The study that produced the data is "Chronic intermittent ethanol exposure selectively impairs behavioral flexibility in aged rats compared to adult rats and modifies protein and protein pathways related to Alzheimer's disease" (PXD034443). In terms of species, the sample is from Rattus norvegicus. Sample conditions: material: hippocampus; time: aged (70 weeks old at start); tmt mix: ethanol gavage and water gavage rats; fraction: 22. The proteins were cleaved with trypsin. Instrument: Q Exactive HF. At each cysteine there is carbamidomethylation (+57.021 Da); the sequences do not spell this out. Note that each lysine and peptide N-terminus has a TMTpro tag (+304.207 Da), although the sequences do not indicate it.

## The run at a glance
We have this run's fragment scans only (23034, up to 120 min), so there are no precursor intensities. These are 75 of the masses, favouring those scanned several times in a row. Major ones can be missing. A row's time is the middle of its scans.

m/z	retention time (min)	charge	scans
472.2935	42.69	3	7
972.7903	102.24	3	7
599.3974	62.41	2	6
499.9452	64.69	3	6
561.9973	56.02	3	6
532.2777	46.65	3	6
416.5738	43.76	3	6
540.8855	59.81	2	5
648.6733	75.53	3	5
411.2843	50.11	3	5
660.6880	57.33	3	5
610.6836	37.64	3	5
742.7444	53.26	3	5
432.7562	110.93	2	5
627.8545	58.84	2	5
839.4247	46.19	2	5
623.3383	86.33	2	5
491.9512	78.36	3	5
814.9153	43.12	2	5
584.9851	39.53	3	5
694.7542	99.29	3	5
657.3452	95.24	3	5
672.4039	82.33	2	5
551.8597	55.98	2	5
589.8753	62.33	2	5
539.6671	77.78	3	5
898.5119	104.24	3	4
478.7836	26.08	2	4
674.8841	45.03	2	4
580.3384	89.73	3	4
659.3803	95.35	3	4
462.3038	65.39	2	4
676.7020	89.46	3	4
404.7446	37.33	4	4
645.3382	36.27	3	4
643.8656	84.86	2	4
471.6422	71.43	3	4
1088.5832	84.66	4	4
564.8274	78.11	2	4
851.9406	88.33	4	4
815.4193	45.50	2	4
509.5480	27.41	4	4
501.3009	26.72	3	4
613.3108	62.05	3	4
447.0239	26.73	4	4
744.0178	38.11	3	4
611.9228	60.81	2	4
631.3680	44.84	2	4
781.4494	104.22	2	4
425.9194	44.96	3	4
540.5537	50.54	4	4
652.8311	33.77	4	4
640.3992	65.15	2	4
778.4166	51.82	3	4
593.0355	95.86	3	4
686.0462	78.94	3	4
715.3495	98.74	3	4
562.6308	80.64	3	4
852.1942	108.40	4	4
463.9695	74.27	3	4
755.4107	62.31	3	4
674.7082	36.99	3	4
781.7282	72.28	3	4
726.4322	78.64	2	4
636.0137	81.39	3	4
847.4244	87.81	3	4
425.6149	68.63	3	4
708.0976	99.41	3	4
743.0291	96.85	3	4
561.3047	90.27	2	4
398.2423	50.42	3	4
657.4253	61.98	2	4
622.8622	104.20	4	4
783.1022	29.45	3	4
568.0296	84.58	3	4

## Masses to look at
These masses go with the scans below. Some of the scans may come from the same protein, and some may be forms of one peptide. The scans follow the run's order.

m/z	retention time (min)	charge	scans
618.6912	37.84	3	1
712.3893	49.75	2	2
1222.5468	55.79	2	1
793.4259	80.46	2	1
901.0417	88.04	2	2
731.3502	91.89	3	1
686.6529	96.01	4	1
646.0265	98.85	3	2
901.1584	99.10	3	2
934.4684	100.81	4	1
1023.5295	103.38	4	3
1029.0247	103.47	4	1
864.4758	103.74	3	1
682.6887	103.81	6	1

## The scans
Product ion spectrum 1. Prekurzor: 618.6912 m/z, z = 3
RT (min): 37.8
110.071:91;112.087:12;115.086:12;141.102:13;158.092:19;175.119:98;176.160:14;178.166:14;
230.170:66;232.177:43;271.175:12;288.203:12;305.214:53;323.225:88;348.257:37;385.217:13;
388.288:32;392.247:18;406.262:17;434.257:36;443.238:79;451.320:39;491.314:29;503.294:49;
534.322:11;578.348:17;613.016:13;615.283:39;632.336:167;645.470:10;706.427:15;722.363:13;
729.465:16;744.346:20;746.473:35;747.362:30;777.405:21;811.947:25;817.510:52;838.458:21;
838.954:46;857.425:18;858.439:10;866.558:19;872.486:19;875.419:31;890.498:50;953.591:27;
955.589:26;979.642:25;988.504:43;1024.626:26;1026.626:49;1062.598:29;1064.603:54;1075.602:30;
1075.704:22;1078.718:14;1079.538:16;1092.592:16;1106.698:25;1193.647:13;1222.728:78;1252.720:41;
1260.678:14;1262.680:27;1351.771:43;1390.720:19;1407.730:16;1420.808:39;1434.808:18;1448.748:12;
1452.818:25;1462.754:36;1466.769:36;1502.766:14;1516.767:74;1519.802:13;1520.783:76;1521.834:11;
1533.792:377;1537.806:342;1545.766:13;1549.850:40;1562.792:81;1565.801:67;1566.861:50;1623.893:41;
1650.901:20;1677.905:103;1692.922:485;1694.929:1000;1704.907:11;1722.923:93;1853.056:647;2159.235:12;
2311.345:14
Assignments: 175.119 y1 +R; 288.203 y2 +L; 503.294 y4 +TN; 632.336 y5 +E; 747.362 y6 +D; 875.419 y7 +Q; 988.504 y8 +L; 1420.808 y9 +K; 434.257 b1 +Q[Deamidated]; 866.558 b2 +K; 979.642 b3 +L; 1222.728 b5 +QD; 1351.771 b6 +E; 1452.818 b7 +T; 1566.861 b8 +N; 158.092 y1-NH3; 271.175 y2-NH3; 385.217 y3-NH3; 1434.808 b7-H2O; 406.262 a1; 613.016 precursor-NH3+++; 112.087 imm(R-NH3); 305.214 cleaved tag
Shortlist: {"Q[Deamidated]KLQDETNLR": "90%"}
Source protein: Glial fibrillary acidic protein (Gfap, P47819)

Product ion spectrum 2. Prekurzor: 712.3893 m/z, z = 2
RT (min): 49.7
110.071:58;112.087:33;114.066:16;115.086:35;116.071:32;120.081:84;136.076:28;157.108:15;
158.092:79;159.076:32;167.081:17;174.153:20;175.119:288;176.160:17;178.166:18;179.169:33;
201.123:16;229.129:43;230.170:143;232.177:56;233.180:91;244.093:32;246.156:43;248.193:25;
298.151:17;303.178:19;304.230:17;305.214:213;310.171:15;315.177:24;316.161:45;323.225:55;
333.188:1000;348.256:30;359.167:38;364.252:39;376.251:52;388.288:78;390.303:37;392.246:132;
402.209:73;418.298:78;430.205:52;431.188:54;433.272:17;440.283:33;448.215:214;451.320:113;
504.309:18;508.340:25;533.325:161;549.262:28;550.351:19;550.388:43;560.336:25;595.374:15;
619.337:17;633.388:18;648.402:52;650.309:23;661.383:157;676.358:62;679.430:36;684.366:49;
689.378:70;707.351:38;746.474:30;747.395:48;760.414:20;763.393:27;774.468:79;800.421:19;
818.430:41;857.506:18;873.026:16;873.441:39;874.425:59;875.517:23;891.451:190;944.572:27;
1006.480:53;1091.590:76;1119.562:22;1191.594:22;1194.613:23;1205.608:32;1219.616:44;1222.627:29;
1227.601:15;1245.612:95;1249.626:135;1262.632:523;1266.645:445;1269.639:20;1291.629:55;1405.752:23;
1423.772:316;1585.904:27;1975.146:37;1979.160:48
Assignments: 175.119 y1 +R; 246.156 y2 +A; 333.188 y3 +S; 448.215 y4 +N[Deamidated]; 549.262 y5 +T; 650.309 y6 +T; 763.393 y7 +L; 891.451 y8 +Q; 1006.480 y9 +D; 418.298 b1 +L; 533.325 b2 +D; 661.383 b3 +Q; 774.468 b4 +L; 875.517 b5 +T; 1091.590 b7 +TN[Deamidated]; 157.108 y1-H2O; 158.092 y1-NH3; 229.129 y2-NH3; 315.177 y3-H2O; 316.161 y3-NH3; 430.205 y4-H2O; 431.188 y4-NH3; 873.441 y8-H2O; 874.425 y8-NH3; 857.506 b5-H2O; 390.303 a1; 633.388 a3; 746.474 a4; 1423.772 precursor; 159.076 int. SA; 244.093 int. DQ; 112.087 imm(R-NH3); 305.214 cleaved tag
Shortlist: {"LDQLTTN[Deamidated]SAR": "99%"}
Source protein: Glial fibrillary acidic protein (Gfap, P47819)

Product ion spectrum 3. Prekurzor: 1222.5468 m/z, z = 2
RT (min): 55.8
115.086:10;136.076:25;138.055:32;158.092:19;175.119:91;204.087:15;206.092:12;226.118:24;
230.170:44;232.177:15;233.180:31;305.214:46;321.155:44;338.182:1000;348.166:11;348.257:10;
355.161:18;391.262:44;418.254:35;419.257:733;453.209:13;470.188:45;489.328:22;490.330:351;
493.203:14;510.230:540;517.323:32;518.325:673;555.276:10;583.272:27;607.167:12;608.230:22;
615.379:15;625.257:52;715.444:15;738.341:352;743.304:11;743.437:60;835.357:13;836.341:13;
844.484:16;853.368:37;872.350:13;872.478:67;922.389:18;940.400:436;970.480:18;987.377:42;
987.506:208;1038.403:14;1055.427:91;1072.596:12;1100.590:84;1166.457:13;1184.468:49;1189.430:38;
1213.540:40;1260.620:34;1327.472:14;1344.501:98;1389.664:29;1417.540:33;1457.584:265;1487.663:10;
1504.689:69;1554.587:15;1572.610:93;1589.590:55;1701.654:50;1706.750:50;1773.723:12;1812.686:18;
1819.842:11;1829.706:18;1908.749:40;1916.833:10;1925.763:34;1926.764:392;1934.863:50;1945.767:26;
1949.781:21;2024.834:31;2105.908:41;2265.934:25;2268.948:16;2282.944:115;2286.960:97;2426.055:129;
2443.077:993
Assignments: 175.119 y1 +R; 338.182 y2 +Y; 453.209 y3 +D; 510.230 y4 +G; 625.257 y5 +D; 738.341 y6 +I; 853.368 y7 +D; 940.400 y8 +S; 1055.427 y9 +D; 1184.468 y10 +E; 1344.501 y11 +C; 1457.584 y12 +I; 1572.610 y13 +D; 1701.654 y14 +E; 1829.706 y15 +Q; 1926.764 y16 +P; 419.257 b1 +N; 518.325 b2 +V; 615.379 b3 +P; 743.437 b4 +Q; 872.478 b5 +E; 987.506 b6 +D; 1100.590 b7 +I; 1260.620 b8 +C; 1389.664 b9 +E; 1504.689 b10 +D; 1706.750 b12 +SD; 1819.842 b13 +I; 1934.863 b14 +D; 158.092 y1-NH3; 321.155 y2-NH3; 493.203 y4-NH3; 608.230 y5-NH3; 835.357 y7-H2O; 836.341 y7-NH3; 922.389 y8-H2O; 1038.403 y9-NH3; 1166.457 y10-H2O; 1327.472 y11-NH3; 1554.587 y13-H2O; 1812.686 y15-NH3; 1908.749 y16-H2O; 970.480 b6-NH3; 1487.663 b10-NH3; 1916.833 b14-H2O; 391.262 a1; 490.330 a2; 715.444 a4; 844.484 a5; 1072.596 a7; 1213.540 precursor-H2O++; 226.118 int. PQ; 355.161 int. PQE; 470.188 int. PQED; 583.272 int. PQEDI; 743.304 int. PQEDIC; 136.076 imm(Y); 305.214 cleaved tag
Shortlist: {"NVPQEDICEDSDIDGDYR": "99%"}
Source protein: Karyopherin subunit alpha 4 (Kpna4, F7FQB8)

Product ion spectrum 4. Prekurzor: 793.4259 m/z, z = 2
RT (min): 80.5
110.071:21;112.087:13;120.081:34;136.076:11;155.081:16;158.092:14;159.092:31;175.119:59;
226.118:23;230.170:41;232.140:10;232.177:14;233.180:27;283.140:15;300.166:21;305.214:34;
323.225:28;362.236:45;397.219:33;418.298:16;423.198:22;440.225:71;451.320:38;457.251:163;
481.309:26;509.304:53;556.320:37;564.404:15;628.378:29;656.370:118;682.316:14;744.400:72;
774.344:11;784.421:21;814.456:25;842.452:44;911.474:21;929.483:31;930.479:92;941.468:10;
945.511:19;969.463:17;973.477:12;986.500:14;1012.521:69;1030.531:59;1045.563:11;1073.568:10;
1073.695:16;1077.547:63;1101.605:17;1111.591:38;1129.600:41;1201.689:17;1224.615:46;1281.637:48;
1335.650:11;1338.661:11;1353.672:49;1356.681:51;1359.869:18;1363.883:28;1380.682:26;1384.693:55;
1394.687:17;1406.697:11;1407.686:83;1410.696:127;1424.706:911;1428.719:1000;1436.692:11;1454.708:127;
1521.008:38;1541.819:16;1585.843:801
Assignments: 175.119 y1 +R; 232.140 y2 +G; 457.251 y5 +PGA; 556.320 y6 +V; 744.400 y8 +ST; 930.479 y9 +W; 1077.547 y10 +F; 1224.615 y11 +F; 362.236 b1 +G; 509.304 b2 +F; 656.370 b3 +F; 842.452 b4 +W; 929.483 b5 +S; 1030.531 b6 +T; 1129.600 b7 +V; 158.092 y1-NH3; 440.225 y5-NH3; 911.474 b5-H2O; 1012.521 b6-H2O; 1111.591 b7-H2O; 481.309 a2; 628.378 a3; 814.456 a4; 1101.605 a7; 784.421 precursor-H2O++; 1585.843 precursor; 226.118 int. PGA; 283.140 int. PGAG; 112.087 imm(R-NH3); 120.081 imm(F); 159.092 imm(W); 305.214 cleaved tag
Shortlist: {"GFFWSTVPGAGR": "99%"}
Source protein: HID1 domain containing (Hid1, D4A0C3)

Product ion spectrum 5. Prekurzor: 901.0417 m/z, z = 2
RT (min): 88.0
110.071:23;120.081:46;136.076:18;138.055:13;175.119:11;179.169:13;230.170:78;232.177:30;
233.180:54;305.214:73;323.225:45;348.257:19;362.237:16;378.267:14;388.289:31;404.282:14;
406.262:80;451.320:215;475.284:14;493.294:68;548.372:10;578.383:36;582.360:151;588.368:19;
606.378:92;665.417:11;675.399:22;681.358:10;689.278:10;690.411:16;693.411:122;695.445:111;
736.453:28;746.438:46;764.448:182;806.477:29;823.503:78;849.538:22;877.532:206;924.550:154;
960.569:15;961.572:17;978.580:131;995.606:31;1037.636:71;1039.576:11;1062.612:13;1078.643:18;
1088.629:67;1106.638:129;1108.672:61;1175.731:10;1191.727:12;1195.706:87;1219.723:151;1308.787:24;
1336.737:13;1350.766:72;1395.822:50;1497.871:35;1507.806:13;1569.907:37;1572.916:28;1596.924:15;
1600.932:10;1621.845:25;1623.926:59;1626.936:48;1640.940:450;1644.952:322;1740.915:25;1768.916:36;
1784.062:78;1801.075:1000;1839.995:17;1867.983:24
Assignments: 451.320 y1 +K; 582.360 y2 +M; 695.445 y3 +L; 823.503 y4 +Q; 924.550 y5 +T; 1037.636 y6 +L; 1108.672 y7 +A; 1195.706 y8 +S; 1308.787 y9 +L; 1395.822 y10 +S; 406.262 b1 +T; 493.294 b2 +S; 606.378 b3 +L; 693.411 b4 +S; 764.448 b5 +A; 877.532 b6 +L; 978.580 b7 +T; 1106.638 b8 +Q; 1219.723 b9 +L; 1350.766 b10 +M; 806.477 y4-NH3; 475.284 b2-H2O; 588.368 b3-H2O; 675.399 b4-H2O; 746.438 b5-H2O; 960.569 b7-H2O; 1088.629 b8-H2O; 378.267 a1; 578.383 a3; 665.417 a4; 736.453 a5; 849.538 a6; 1078.643 a8; 1191.727 a9; 1801.075 precursor; 305.214 cleaved tag; 961.572 b7-H2O M+1
Shortlist: {"TSLSALTQLMK": "99%"}
Source protein: Syntaxin binding protein 3 (Stxbp3, Q99PV2)

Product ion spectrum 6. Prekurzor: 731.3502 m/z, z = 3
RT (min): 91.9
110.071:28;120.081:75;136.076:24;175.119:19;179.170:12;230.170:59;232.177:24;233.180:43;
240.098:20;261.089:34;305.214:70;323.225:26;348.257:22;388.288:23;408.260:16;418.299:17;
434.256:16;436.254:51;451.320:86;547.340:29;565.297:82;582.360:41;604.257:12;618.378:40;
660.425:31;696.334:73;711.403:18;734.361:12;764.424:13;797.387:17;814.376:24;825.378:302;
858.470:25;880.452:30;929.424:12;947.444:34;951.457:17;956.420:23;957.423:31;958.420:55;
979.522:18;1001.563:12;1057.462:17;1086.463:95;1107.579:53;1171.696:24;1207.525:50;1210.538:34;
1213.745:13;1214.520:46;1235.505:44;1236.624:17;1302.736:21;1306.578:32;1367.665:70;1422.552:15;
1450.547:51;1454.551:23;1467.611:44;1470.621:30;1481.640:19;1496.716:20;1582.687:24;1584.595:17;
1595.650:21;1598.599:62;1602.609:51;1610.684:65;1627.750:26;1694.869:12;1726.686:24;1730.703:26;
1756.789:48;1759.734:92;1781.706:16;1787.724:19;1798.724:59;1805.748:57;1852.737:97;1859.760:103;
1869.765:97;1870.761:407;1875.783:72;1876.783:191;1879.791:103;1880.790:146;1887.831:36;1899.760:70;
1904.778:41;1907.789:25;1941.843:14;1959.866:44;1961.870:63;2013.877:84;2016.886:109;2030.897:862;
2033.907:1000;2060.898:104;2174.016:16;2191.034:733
Assignments: 451.320 y1 +K; 582.360 y2 +M; 711.403 y3 +E; 858.470 y4 +F; 1236.624 y7 +E[Cation:Na]QV; 1367.665 y8 +M; 1496.716 y9 +E; 1627.750 y10 +M; 814.376 y10++; 1756.789 y11 +E; 436.254 b1 +M; 565.297 b2 +E; 696.334 b3 +M; 825.378 b4 +E; 956.420 b5 +M; 1235.505 b7 +E[Cation:Na]Q; 1481.640 b9 +VF; 1610.684 b10 +E; 408.260 a1; 797.387 a4; 1582.687 a10; 120.081 imm(F); 305.214 cleaved tag
Shortlist: {"MEMEMEQVFEMK, carrying a sodium ion in place of a proton (+21.982 Da) at an undetermined site": "90%"}
Source protein: Septin-7 (Septin7, Q9WVC0)

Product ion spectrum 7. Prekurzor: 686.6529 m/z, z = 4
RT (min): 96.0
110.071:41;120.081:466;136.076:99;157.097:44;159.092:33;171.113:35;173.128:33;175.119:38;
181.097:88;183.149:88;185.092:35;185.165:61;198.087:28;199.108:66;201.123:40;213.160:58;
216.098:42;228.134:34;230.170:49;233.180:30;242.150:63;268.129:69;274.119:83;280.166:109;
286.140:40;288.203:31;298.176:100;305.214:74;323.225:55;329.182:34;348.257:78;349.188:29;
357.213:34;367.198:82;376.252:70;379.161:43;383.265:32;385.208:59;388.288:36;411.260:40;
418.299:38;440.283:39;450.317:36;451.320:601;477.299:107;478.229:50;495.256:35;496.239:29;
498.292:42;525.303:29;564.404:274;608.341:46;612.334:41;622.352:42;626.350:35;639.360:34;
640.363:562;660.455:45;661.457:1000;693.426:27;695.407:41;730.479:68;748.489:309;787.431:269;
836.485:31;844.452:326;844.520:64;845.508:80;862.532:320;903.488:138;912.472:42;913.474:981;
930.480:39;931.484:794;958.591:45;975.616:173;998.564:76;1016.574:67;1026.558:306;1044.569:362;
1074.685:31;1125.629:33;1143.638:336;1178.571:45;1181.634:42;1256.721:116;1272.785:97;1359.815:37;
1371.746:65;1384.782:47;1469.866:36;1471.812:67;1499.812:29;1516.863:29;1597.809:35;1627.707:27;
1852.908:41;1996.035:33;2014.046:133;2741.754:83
Assignments: 451.320 y1 +K; 564.404 y2 +L; 661.457 y3 +P; 748.489 y4 +S; 862.532 y5 +N; 975.616 y6 +I; 1074.685 y7 +V; 1272.785 y9 +PT; 1359.815 y10 +S; 376.252 b1 +A; 477.299 b2 +T; 640.363 b3 +Y; 787.431 b4 +F; 844.452 b5 +G; 931.484 b6 +S; 1044.569 b7 +I; 1143.638 b8 +V; 1256.721 b9 +L; 1384.782 b10 +Q; 1471.812 b11 +S; 730.479 y4-H2O; 844.520 y5-H2O; 845.508 y5-NH3; 958.591 y6-NH3; 1469.866 y11-H2O; 622.352 b3-H2O; 913.474 b6-H2O; 1026.558 b7-H2O; 1125.629 b8-H2O; 348.257 a1; 903.488 a6; 1016.574 a7; 157.097 int. SP-CO; 171.113 int. PT-CO; 173.128 int. SI-CO; 181.097 int. PT-H2O; 185.092 int. SP; 185.165 int. IV-CO; 198.087 int. QS-H2O; 199.108 int. PT; 201.123 int. SI; 213.160 int. IV; 216.098 int. QS; 228.134 int. IN; 242.150 int. LQ; 268.129 int. SPT-H2O; 280.166 int. PTV-H2O; 286.140 int. SPT; 298.176 int. PTV; 329.182 int. LQS; 357.213 int. GSIV; 385.208 int. SPTV; 411.260 int. PTVI; 525.303 int. PTVIN; 612.334 int. PTVINS; 120.081 imm(F); 136.076 imm(Y); 305.214 cleaved tag
Shortlist: {"ATYFGSIVLQSPTVINSPLK": "99%"}
Source protein: Phospholipid transfer protein (Pltp, E9PSP1)

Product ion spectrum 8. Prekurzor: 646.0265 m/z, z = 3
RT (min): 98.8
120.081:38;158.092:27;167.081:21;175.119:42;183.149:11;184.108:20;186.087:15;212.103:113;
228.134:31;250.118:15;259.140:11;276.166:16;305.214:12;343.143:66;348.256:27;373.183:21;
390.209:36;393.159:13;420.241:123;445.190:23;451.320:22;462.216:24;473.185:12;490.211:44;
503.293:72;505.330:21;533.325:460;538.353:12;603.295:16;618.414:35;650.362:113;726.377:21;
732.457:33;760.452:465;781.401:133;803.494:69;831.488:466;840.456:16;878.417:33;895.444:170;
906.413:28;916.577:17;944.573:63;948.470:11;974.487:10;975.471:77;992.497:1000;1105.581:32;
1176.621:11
Assignments: 175.119 y1 +R; 276.166 y2 +T; 390.209 y3 +N; 503.293 y4 +I; 650.362 y5 +F; 781.401 y6 +M; 895.444 y7 +N; 992.497 y8 +P; 1105.581 y9 +L; 1176.621 y10 +A; 420.241 b1 +D; 533.325 b2 +L; 760.452 b4 +LN; 831.488 b5 +A; 944.573 b6 +L; 158.092 y1-NH3; 259.140 y2-NH3; 373.183 y3-NH3; 878.417 y7-NH3; 974.487 y8-H2O; 975.471 y8-NH3; 505.330 a2; 618.414 a3; 732.457 a4; 803.494 a5; 916.577 a6; 184.108 int. PN-CO; 186.087 int. NA; 212.103 int. PN; 228.134 int. LN; 343.143 int. PNM; 393.159 int. NMF; 490.211 int. PNMF; 603.295 int. PNMFI; 120.081 imm(F); 305.214 cleaved tag
Shortlist: {"DLLNALPNMFINTR": "99%"}
Source protein: SEC24 homolog B, COPII coat complex component (Sec24b, A0ABK0LR69)

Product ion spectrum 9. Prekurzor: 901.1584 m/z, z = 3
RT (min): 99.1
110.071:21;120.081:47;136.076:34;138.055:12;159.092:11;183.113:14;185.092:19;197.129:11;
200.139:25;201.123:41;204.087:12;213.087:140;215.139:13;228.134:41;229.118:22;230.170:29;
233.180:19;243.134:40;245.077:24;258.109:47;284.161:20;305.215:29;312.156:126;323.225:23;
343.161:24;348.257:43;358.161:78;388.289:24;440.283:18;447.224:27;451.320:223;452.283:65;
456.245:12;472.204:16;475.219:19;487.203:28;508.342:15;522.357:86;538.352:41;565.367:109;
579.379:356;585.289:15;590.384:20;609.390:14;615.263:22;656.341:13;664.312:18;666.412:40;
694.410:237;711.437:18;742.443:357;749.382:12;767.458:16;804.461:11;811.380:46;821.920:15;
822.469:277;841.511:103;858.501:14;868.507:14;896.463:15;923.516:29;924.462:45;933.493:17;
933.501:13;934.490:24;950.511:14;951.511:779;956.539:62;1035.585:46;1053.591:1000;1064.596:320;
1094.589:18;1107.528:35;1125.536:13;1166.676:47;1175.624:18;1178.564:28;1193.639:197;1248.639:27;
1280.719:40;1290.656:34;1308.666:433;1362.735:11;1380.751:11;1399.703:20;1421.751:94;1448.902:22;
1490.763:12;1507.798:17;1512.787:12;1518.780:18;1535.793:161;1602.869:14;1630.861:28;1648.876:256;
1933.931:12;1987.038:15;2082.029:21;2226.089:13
Assignments: 451.320 y1 +K; 522.357 y2 +A; 579.379 y3 +G; 742.443 y4 +Y; 841.511 y5 +V; 956.539 y6 +D; 1053.591 y7 +P; 1166.676 y8 +I; 1280.719 y9 +N; 452.283 b1 +F; 565.367 b2 +L; 694.410 b3 +E; 822.469 b4 +Q; 951.511 b5 +E; 1064.596 b6 +L; 1193.639 b7 +E; 1308.666 b8 +D; 1421.751 b9 +I; 1535.793 b10 +N; 1648.876 b11 +I; 1035.585 y7-H2O; 804.461 b4-H2O; 933.501 b5-H2O; 934.490 b5-NH3; 1175.624 b7-H2O; 1290.656 b8-H2O; 1518.780 b10-NH3; 1630.861 b11-H2O; 666.412 a3; 923.516 a5; 1507.798 a10; 185.092 int. PD-CO; 200.139 int. IN-CO; 201.123 int. DI-CO; 213.087 int. PD; 215.139 int. LE-CO; 228.134 int. IN; 229.118 int. DI; 243.134 int. LE; 245.077 int. ED; 258.109 int. EQ; 312.156 int. PDV; 343.161 int. DIN; 358.161 int. LED; 456.245 int. DINI; 472.204 int. EDIN; 475.219 int. PDVY; 487.203 int. ELED; 120.081 imm(F); 136.076 imm(Y); 305.215 cleaved tag
Shortlist: {"FLEQELEDINIPDVYGAK": "99%"}
Source protein: Phospholipid transfer protein (Pltp, E9PSP1)

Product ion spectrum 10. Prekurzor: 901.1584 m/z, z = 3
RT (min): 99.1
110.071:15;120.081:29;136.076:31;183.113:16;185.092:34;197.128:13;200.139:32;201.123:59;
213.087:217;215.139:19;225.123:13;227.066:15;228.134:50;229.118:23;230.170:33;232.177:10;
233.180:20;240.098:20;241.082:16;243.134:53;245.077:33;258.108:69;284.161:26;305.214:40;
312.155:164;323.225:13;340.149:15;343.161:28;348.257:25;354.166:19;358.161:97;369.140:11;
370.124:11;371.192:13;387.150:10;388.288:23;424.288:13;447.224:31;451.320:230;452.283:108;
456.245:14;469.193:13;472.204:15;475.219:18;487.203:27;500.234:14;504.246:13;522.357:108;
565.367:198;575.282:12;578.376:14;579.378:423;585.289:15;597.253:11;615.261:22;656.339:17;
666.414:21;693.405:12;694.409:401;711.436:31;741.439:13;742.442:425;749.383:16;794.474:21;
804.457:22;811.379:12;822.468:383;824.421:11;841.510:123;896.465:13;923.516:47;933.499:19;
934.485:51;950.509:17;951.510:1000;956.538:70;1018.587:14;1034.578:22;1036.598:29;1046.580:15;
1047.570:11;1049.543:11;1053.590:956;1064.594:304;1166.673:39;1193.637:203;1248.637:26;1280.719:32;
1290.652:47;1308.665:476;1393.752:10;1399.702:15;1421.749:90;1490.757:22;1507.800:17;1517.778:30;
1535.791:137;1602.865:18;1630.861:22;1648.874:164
The same precursor as scan 9 and at about the same time. Recurring here: scan 9's y2, y3, y4, y5, y6, y7, y8 and y9.
Assignments: 451.320 y1 +K; 522.357 y2 +A; 579.378 y3 +G; 742.442 y4 +Y; 841.510 y5 +V; 956.538 y6 +D; 1053.590 y7 +P; 1166.673 y8 +I; 1280.719 y9 +N; 452.283 b1 +F; 565.367 b2 +L; 694.409 b3 +E; 822.468 b4 +Q; 951.510 b5 +E; 1064.594 b6 +L; 1193.637 b7 +E; 1308.665 b8 +D; 1421.749 b9 +I; 1535.791 b10 +N; 1648.874 b11 +I; 804.457 b4-H2O; 933.499 b5-H2O; 934.485 b5-NH3; 1046.580 b6-H2O; 1047.570 b6-NH3; 1290.652 b8-H2O; 1517.778 b10-H2O; 1630.861 b11-H2O; 424.288 a1; 666.414 a3; 794.474 a4; 923.516 a5; 1036.598 a6; 1393.752 a9; 1507.800 a10; 185.092 int. PD-CO; 200.139 int. IN-CO; 201.123 int. DI-CO; 213.087 int. PD; 215.139 int. LE-CO; 225.123 int. LE-H2O; 227.066 int. ED-H2O; 228.134 int. IN; 229.118 int. DI; 240.098 int. EQ-H2O; 243.134 int. LE; 245.077 int. ED; 258.108 int. EQ; 312.155 int. PDV; 340.149 int. LED-H2O; 343.161 int. DIN; 358.161 int. LED; 369.140 int. EQE-H2O; 371.192 int. LEQ; 387.150 int. EQE; 456.245 int. DINI; 472.204 int. EDIN; 475.219 int. PDVY; 487.203 int. ELED; 500.234 int. LEQE; 120.081 imm(F); 136.076 imm(Y); 305.214 cleaved tag
Shortlist: {"FLEQELEDINIPDVYGAK": "99%"}
Source protein: Phospholipid transfer protein (Pltp, E9PSP1)

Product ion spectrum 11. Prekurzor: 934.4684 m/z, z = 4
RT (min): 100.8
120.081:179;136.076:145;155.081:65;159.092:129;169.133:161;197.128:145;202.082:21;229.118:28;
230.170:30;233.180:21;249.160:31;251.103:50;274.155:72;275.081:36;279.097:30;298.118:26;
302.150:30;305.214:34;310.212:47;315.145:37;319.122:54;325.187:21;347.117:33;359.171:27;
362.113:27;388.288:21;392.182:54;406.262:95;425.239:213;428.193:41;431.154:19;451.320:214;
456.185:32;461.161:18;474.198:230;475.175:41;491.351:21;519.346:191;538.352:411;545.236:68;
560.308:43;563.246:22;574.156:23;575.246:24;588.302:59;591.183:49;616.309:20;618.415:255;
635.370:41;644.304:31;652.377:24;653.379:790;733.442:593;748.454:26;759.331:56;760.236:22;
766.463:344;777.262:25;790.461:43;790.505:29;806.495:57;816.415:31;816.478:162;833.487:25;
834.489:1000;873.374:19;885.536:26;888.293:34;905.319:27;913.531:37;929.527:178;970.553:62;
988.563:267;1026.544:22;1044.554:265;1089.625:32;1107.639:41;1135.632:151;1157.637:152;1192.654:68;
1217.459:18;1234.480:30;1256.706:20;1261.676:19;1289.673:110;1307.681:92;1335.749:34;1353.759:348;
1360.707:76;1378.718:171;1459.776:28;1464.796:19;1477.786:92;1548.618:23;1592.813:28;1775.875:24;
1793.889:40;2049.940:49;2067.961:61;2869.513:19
Assignments: 451.320 y1 +K; 538.352 y2 +S; 653.379 y3 +D; 766.463 y4 +I; 929.527 y5 +Y; 1044.554 y6 +D; 1157.637 y7 +I; 1256.706 y8 +V; 1353.759 y9 +P; 406.262 b1 +T; 519.346 b2 +I; 618.415 b3 +V; 733.442 b4 +D; 834.489 b5 +T; 988.563 b7 +PG; 1135.632 b8 +F; 1192.654 b9 +G; 1307.681 b10 +D; 1378.718 b11 +A; 1477.786 b12 +V; 1592.813 b13 +D; 1793.889 b15 +NS; 2067.961 b17 +NC; 635.370 y3-H2O; 748.454 y4-H2O; 1026.544 y6-H2O; 1335.749 y9-H2O; 1464.796 y10-NH3; 816.478 b5-H2O; 913.531 b6-H2O; 970.553 b7-H2O; 1289.673 b10-H2O; 1360.707 b11-H2O; 1459.776 b12-H2O; 1775.875 b15-H2O; 2049.940 b17-H2O; 491.351 a2; 806.495 a5; 1107.639 a8; 155.081 int. PG; 169.133 int. PV-CO; 197.128 int. PV; 202.082 int. NS; 229.118 int. ID; 251.103 int. DY-CO; 275.081 int. NC; 279.097 int. DY; 302.150 int. PGF; 310.212 int. PVI; 315.145 int. WQ; 319.122 int. CW-CO; 325.187 int. QPV; 347.117 int. CW; 359.171 int. PGFG; 362.113 int. SNC; 392.182 int. IDY; 425.239 int. PVID; 431.154 int. DNSN; 461.161 int. NCW; 474.198 int. PGFGD; 475.175 int. CWQ; 545.236 int. PGFGDA; 588.302 int. PVIDY; 120.081 imm(F); 136.076 imm(Y); 159.092 imm(W); 305.214 cleaved tag
Shortlist: {"TIVDTPGFGDAVDNSNCWQPVIDYIDSK": "99%"}
Source protein: Septin-7 (Septin7, Q9WVC0)

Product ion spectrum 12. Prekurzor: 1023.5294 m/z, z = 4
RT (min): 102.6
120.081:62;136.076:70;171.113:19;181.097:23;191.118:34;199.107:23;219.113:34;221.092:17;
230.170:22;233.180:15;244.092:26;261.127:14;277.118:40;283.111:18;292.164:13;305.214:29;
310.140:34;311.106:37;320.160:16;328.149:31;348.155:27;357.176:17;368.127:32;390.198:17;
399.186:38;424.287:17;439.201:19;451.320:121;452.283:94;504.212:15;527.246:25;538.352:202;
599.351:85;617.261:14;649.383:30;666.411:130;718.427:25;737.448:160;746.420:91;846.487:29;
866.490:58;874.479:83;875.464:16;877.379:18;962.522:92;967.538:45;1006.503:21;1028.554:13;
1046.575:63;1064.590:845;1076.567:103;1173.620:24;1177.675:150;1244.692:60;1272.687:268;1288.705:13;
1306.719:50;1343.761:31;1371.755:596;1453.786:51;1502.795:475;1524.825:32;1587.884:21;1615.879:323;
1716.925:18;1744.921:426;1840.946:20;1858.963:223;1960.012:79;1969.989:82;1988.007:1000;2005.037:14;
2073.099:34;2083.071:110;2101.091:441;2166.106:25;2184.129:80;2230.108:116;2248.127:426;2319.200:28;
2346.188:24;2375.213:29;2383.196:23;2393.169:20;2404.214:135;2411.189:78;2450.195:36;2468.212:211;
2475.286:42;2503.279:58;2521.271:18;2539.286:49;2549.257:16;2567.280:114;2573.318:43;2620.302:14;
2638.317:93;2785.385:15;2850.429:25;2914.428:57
Assignments: 451.320 y1 +K; 538.352 y2 +S; 666.411 y3 +Q; 737.448 y4 +A; 866.490 y5 +E; 967.538 y6 +T; 1064.590 y7 +P; 1177.675 y8 +L; 1306.719 y9 +E; 1453.786 y10 +F; 1524.825 y11 +A; 962.522 b6; 1076.567 b7 +N; 1173.620 b8 +P; 1272.687 b9 +V; 1371.755 b10 +V; 1502.795 b11 +M; 1615.879 b12 +L; 1744.921 b13 +E; 1858.963 b14 +N; 1988.007 b15 +E; 2101.091 b16 +L; 2248.127 b17 +M[Oxidation]; 2411.189 b18 +Y; 2468.212 b19 +G; 2567.280 b20 +V; 2638.317 b21 +A; 2785.385 b22 +F; 2914.428 b23 +E; 649.383 y3-NH3; 1046.575 y7-H2O; 1288.705 y9-H2O; 1840.946 b14-H2O; 1969.989 b15-H2O; 2083.071 b16-H2O; 2184.129 b17-CH4SO; 2230.108 b17-H2O; 2393.169 b18-H2O; 2404.214 b19-CH4SO; 2450.195 b19-H2O; 2503.279 b20-CH4SO; 2549.257 b20-H2O; 2620.302 b21-H2O; 2850.429 b23-CH4SO; 1244.692 a9; 1343.761 a10; 1587.884 a12; 1716.925 a13; 1960.012 a15; 2073.099 a16; 2383.196 a18; 2539.286 a20; 171.113 int. VA; 181.097 int. PT-H2O; 191.118 int. AF-CO; 199.107 int. PT; 219.113 int. AF; 221.092 int. YG; 244.092 int. EN; 261.127 int. LM[Oxidation]; 277.118 int. FE; 283.111 int. M[Oxidation]Y-CO; 310.140 int. PTE-H2O; 311.106 int. M[Oxidation]Y; 320.160 int. YGV; 328.149 int. PTE; 348.155 int. AFE; 357.176 int. LEN; 368.127 int. M[Oxidation]YG; 399.186 int. PTEA; 504.212 int. NELM[Oxidation]; 527.246 int. PTEAQ; 120.081 imm(F); 136.076 imm(Y); 305.214 cleaved tag
Shortlist: {"SAIRDDNPVVMLENELM[Oxidation]YGVAFELPTEAQSK": "99%"}
Source protein: Pyruvate dehydrogenase E1 component subunit beta, mitochondrial (Pdhb, P49432)

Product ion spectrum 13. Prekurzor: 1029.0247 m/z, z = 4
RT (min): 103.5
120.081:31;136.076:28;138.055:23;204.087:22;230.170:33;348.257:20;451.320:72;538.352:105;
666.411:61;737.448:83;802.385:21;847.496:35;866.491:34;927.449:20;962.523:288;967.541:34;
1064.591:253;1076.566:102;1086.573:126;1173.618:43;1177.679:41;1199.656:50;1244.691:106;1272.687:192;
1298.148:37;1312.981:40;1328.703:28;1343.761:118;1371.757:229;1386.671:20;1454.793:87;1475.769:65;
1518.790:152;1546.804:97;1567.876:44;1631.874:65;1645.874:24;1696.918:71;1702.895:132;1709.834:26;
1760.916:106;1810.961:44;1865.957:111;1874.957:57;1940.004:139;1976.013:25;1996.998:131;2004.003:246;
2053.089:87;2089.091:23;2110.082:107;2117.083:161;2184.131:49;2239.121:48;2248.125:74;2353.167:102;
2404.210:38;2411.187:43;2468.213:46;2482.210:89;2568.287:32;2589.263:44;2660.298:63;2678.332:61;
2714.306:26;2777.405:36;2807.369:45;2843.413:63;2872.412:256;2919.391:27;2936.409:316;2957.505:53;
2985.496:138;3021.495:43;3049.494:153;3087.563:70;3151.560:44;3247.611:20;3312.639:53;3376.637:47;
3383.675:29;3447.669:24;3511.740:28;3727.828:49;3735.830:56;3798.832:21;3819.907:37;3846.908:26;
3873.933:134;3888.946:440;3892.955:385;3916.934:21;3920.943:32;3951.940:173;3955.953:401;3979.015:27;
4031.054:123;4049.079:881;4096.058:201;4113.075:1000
Against scan 12, this peptide measures about 21.98 Da heavier. Recurring here: that scan's y1, y2, y3, y4, y5, y6, y7 and y8. Shifted by that mass: that scan's b23 to 2936.409, y9 to 1328.703, y10 to 1475.769, y11 to 1546.804.
Assignments: 451.320 y1 +K; 538.352 y2 +S; 666.411 y3 +Q; 737.448 y4 +A; 866.491 y5 +E; 967.541 y6 +T; 1064.591 y7 +P; 1177.679 y8 +L; 1328.703 y9 +E[Cation:Na]; 1475.769 y10 +F; 1546.804 y11 +A; 1645.874 y12 +V; 1702.895 y13 +G; 1865.957 y14 +Y; 1996.998 y15 +M; 2110.082 y16 +L; 2239.121 y17 +E; 2353.167 y18 +N; 2482.210 y19 +E; 1298.148 y20++ +L; 3151.560 y25; 847.496 b5; 962.523 b6 +D; 1076.566 b7 +N; 1173.618 b8 +P; 1272.687 b9 +V; 1371.757 b10 +V; 1518.790 b11 +M[Oxidation]; 1631.874 b12 +L; 1760.916 b13 +E; 1874.957 b14 +N; 2004.003 b15 +E; 2117.083 b16 +L; 2248.125 b17 +M; 2411.187 b18 +Y; 2468.213 b19 +G; 2936.409 b23; 3049.494 b24 +L; 3247.611 b26 +PT; 3376.637 b27 +E; 3447.669 b28 +A; 2678.332 y21-CH4SO; 2777.405 y22-CH4SO; 3087.563 y25-CH4SO; 1454.793 b11-CH4SO; 1567.876 b12-CH4SO; 1696.918 b13-CH4SO; 1810.961 b14-CH4SO; 1940.004 b15-CH4SO; 2053.089 b16-CH4SO; 2184.131 b17-CH4SO; 2404.210 b19-CH4SO; 2872.412 b23-CH4SO; 2919.391 b23-NH3; 2985.496 b24-CH4SO; 3312.639 b27-CH4SO; 3383.675 b28-CH4SO; 3511.740 b29-CH4SO; 1244.691 a9; 1343.761 a10; 1976.013 a15; 2089.091 a16; 3021.495 a24; 4113.075 precursor; 120.081 imm(F); 136.076 imm(Y)
Shortlist: {"SAIRDDNPVVM[Oxidation]LENELMYGVAFELPTEAQSK and a sodium ion in place of a proton (+21.982 Da), position not fixed by the fragments": "90%"}
Source protein: Pyruvate dehydrogenase E1 component subunit beta, mitochondrial (Pdhb, P49432)

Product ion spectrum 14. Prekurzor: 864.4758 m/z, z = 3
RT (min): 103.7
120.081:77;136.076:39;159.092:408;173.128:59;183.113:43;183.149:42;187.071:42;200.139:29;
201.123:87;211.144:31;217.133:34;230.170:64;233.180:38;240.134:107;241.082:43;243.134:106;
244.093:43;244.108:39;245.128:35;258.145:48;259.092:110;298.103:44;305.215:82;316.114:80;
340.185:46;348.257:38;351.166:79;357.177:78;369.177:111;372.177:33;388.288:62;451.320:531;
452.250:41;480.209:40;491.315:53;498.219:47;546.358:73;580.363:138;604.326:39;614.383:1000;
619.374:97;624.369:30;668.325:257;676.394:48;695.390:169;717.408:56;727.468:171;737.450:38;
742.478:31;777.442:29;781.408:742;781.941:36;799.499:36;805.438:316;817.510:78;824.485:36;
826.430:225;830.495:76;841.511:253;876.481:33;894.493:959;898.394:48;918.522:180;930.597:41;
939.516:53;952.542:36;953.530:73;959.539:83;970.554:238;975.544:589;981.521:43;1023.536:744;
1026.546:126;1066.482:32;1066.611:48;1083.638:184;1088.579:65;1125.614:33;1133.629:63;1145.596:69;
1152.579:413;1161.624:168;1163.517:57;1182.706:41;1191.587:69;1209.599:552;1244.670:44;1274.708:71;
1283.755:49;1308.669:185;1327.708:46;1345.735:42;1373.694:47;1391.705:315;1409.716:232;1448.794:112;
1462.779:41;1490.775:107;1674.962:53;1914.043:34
Assignments: 451.320 y1 +K; 614.383 y2 +Y; 727.468 y3 +I; 841.511 y4 +N; 970.554 y5 +E; 1083.638 y6 +I; 1182.706 y7 +V; 1283.755 y8 +T; 452.250 b1 +M[Oxidation]; 668.325 b3 +TD; 781.408 b4 +L; 894.493 b5 +L; 1023.536 b6 +E; 1152.579 b7 +E; 1209.599 b8 +G; 1308.669 b9 +V; 1409.716 b10 +T; 824.485 y4-NH3; 952.542 y5-H2O; 953.530 y5-NH3; 1066.611 y6-NH3; 604.326 b3-CH4SO; 717.408 b4-CH4SO; 830.495 b5-CH4SO; 876.481 b5-H2O; 959.539 b6-CH4SO; 1088.579 b7-CH4SO; 1145.596 b8-CH4SO; 1191.587 b8-H2O; 1244.670 b9-CH4SO; 1391.705 b10-H2O; 1490.775 b11-H2O; 1914.043 b15-CH4SO; 173.128 int. VT-CO; 183.113 int. VT-H2O; 187.071 int. EG; 201.123 int. VT; 240.134 int. GVT-H2O; 241.082 int. EE-H2O; 243.134 int. LE; 244.093 int. EN; 258.145 int. GVT; 259.092 int. EE; 298.103 int. EEG-H2O; 316.114 int. EEG; 357.177 int. IEN; 372.177 int. LEE; 136.076 imm(Y); 305.215 cleaved tag
Shortlist: {"M[Oxidation]TDLLEEGVTVIENIYK": "99%"}
Source protein: Syntaxin binding protein 3 (Stxbp3, Q99PV2)

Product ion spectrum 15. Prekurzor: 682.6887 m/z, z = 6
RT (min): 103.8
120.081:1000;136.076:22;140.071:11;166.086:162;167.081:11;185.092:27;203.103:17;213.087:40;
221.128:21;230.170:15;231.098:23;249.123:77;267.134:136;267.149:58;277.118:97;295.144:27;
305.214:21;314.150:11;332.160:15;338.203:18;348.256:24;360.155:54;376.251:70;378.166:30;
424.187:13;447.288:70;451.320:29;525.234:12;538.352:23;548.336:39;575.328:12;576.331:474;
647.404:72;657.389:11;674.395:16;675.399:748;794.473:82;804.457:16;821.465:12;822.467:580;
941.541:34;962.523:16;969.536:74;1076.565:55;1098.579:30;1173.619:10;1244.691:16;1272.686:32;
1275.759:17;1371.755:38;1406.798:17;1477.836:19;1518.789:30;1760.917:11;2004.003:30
Same neutral mass as scan 12, at another charge. A modification may sit on another residue here, which would move the fragments between the two sites. Recurring here: scan 12's b6, b7, b8, b9, b10, y1 and y2.
Assignments: 451.320 y1 +K; 538.352 y2 +S; 962.523 b6; 1076.565 b7 +N; 1173.619 b8 +P; 1272.686 b9 +V; 1371.755 b10 +V; 1518.789 b11 +M[Oxidation]; 1760.917 b13 +LE; 2004.003 b15 +NE; 1244.691 a9; 120.081 imm(F); 136.076 imm(Y); 305.214 cleaved tag
Shortlist: {"SAIRDDNPVVM[Oxidation]LENELMYGVAFELPTEAQSK": "90%"}
Source protein: Pyruvate dehydrogenase E1 component subunit beta, mitochondrial (Pdhb, P49432)

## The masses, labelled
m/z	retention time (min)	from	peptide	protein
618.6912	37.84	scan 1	Q[Deamidated]KLQDETNLR	Gfap
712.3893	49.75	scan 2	LDQLTTN[Deamidated]SAR	Gfap
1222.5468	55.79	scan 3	NVPQEDICEDSDIDGDYR	Kpna4
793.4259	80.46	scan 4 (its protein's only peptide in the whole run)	GFFWSTVPGAGR	Hid1 (rests on one peptide)
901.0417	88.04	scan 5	TSLSALTQLMK	Stxbp3
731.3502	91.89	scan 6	MEMEMEQVFEMK and a sodium ion in place of a proton (+21.982 Da), position not fixed by the fragments	Septin7
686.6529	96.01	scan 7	ATYFGSIVLQSPTVINSPLK	Pltp
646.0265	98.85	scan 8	DLLNALPNMFINTR	Sec24b
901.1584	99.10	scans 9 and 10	FLEQELEDINIPDVYGAK	Pltp
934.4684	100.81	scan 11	TIVDTPGFGDAVDNSNCWQPVIDYIDSK	Septin7
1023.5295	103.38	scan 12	SAIRDDNPVVMLENELM[Oxidation]YGVAFELPTEAQSK	Pdhb
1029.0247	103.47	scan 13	SAIRDDNPVVM[Oxidation]LENELMYGVAFELPTEAQSK + a sodium ion in place of a proton (+21.982 Da) (site open)	Pdhb
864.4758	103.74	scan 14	M[Oxidation]TDLLEEGVTVIENIYK	Stxbp3
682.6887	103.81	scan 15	SAIRDDNPVVM[Oxidation]LENELMYGVAFELPTEAQSK	Pdhb

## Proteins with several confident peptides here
- Scans 1 and 2: 2 peptides of Glial fibrillary acidic protein (Gfap, P47819). These scans cover residues 125-134 and 151-160 of its 430 residues.
- Scans 5 and 14: 2 peptides of Syntaxin binding protein 3 (Stxbp3, Q99PV2). These scans cover residues 51-67 and 322-332 of its 593 residues.
- Scans 6 and 11: 2 peptides of Septin-7 (Septin7, Q9WVC0). These scans cover residues 109-136 and 352-363 of its 436 residues.
- Scans 7, 9 and 10: 2 peptides of Phospholipid transfer protein (Pltp, E9PSP1). These scans cover residues 145-162 and 409-428 of its 600 residues.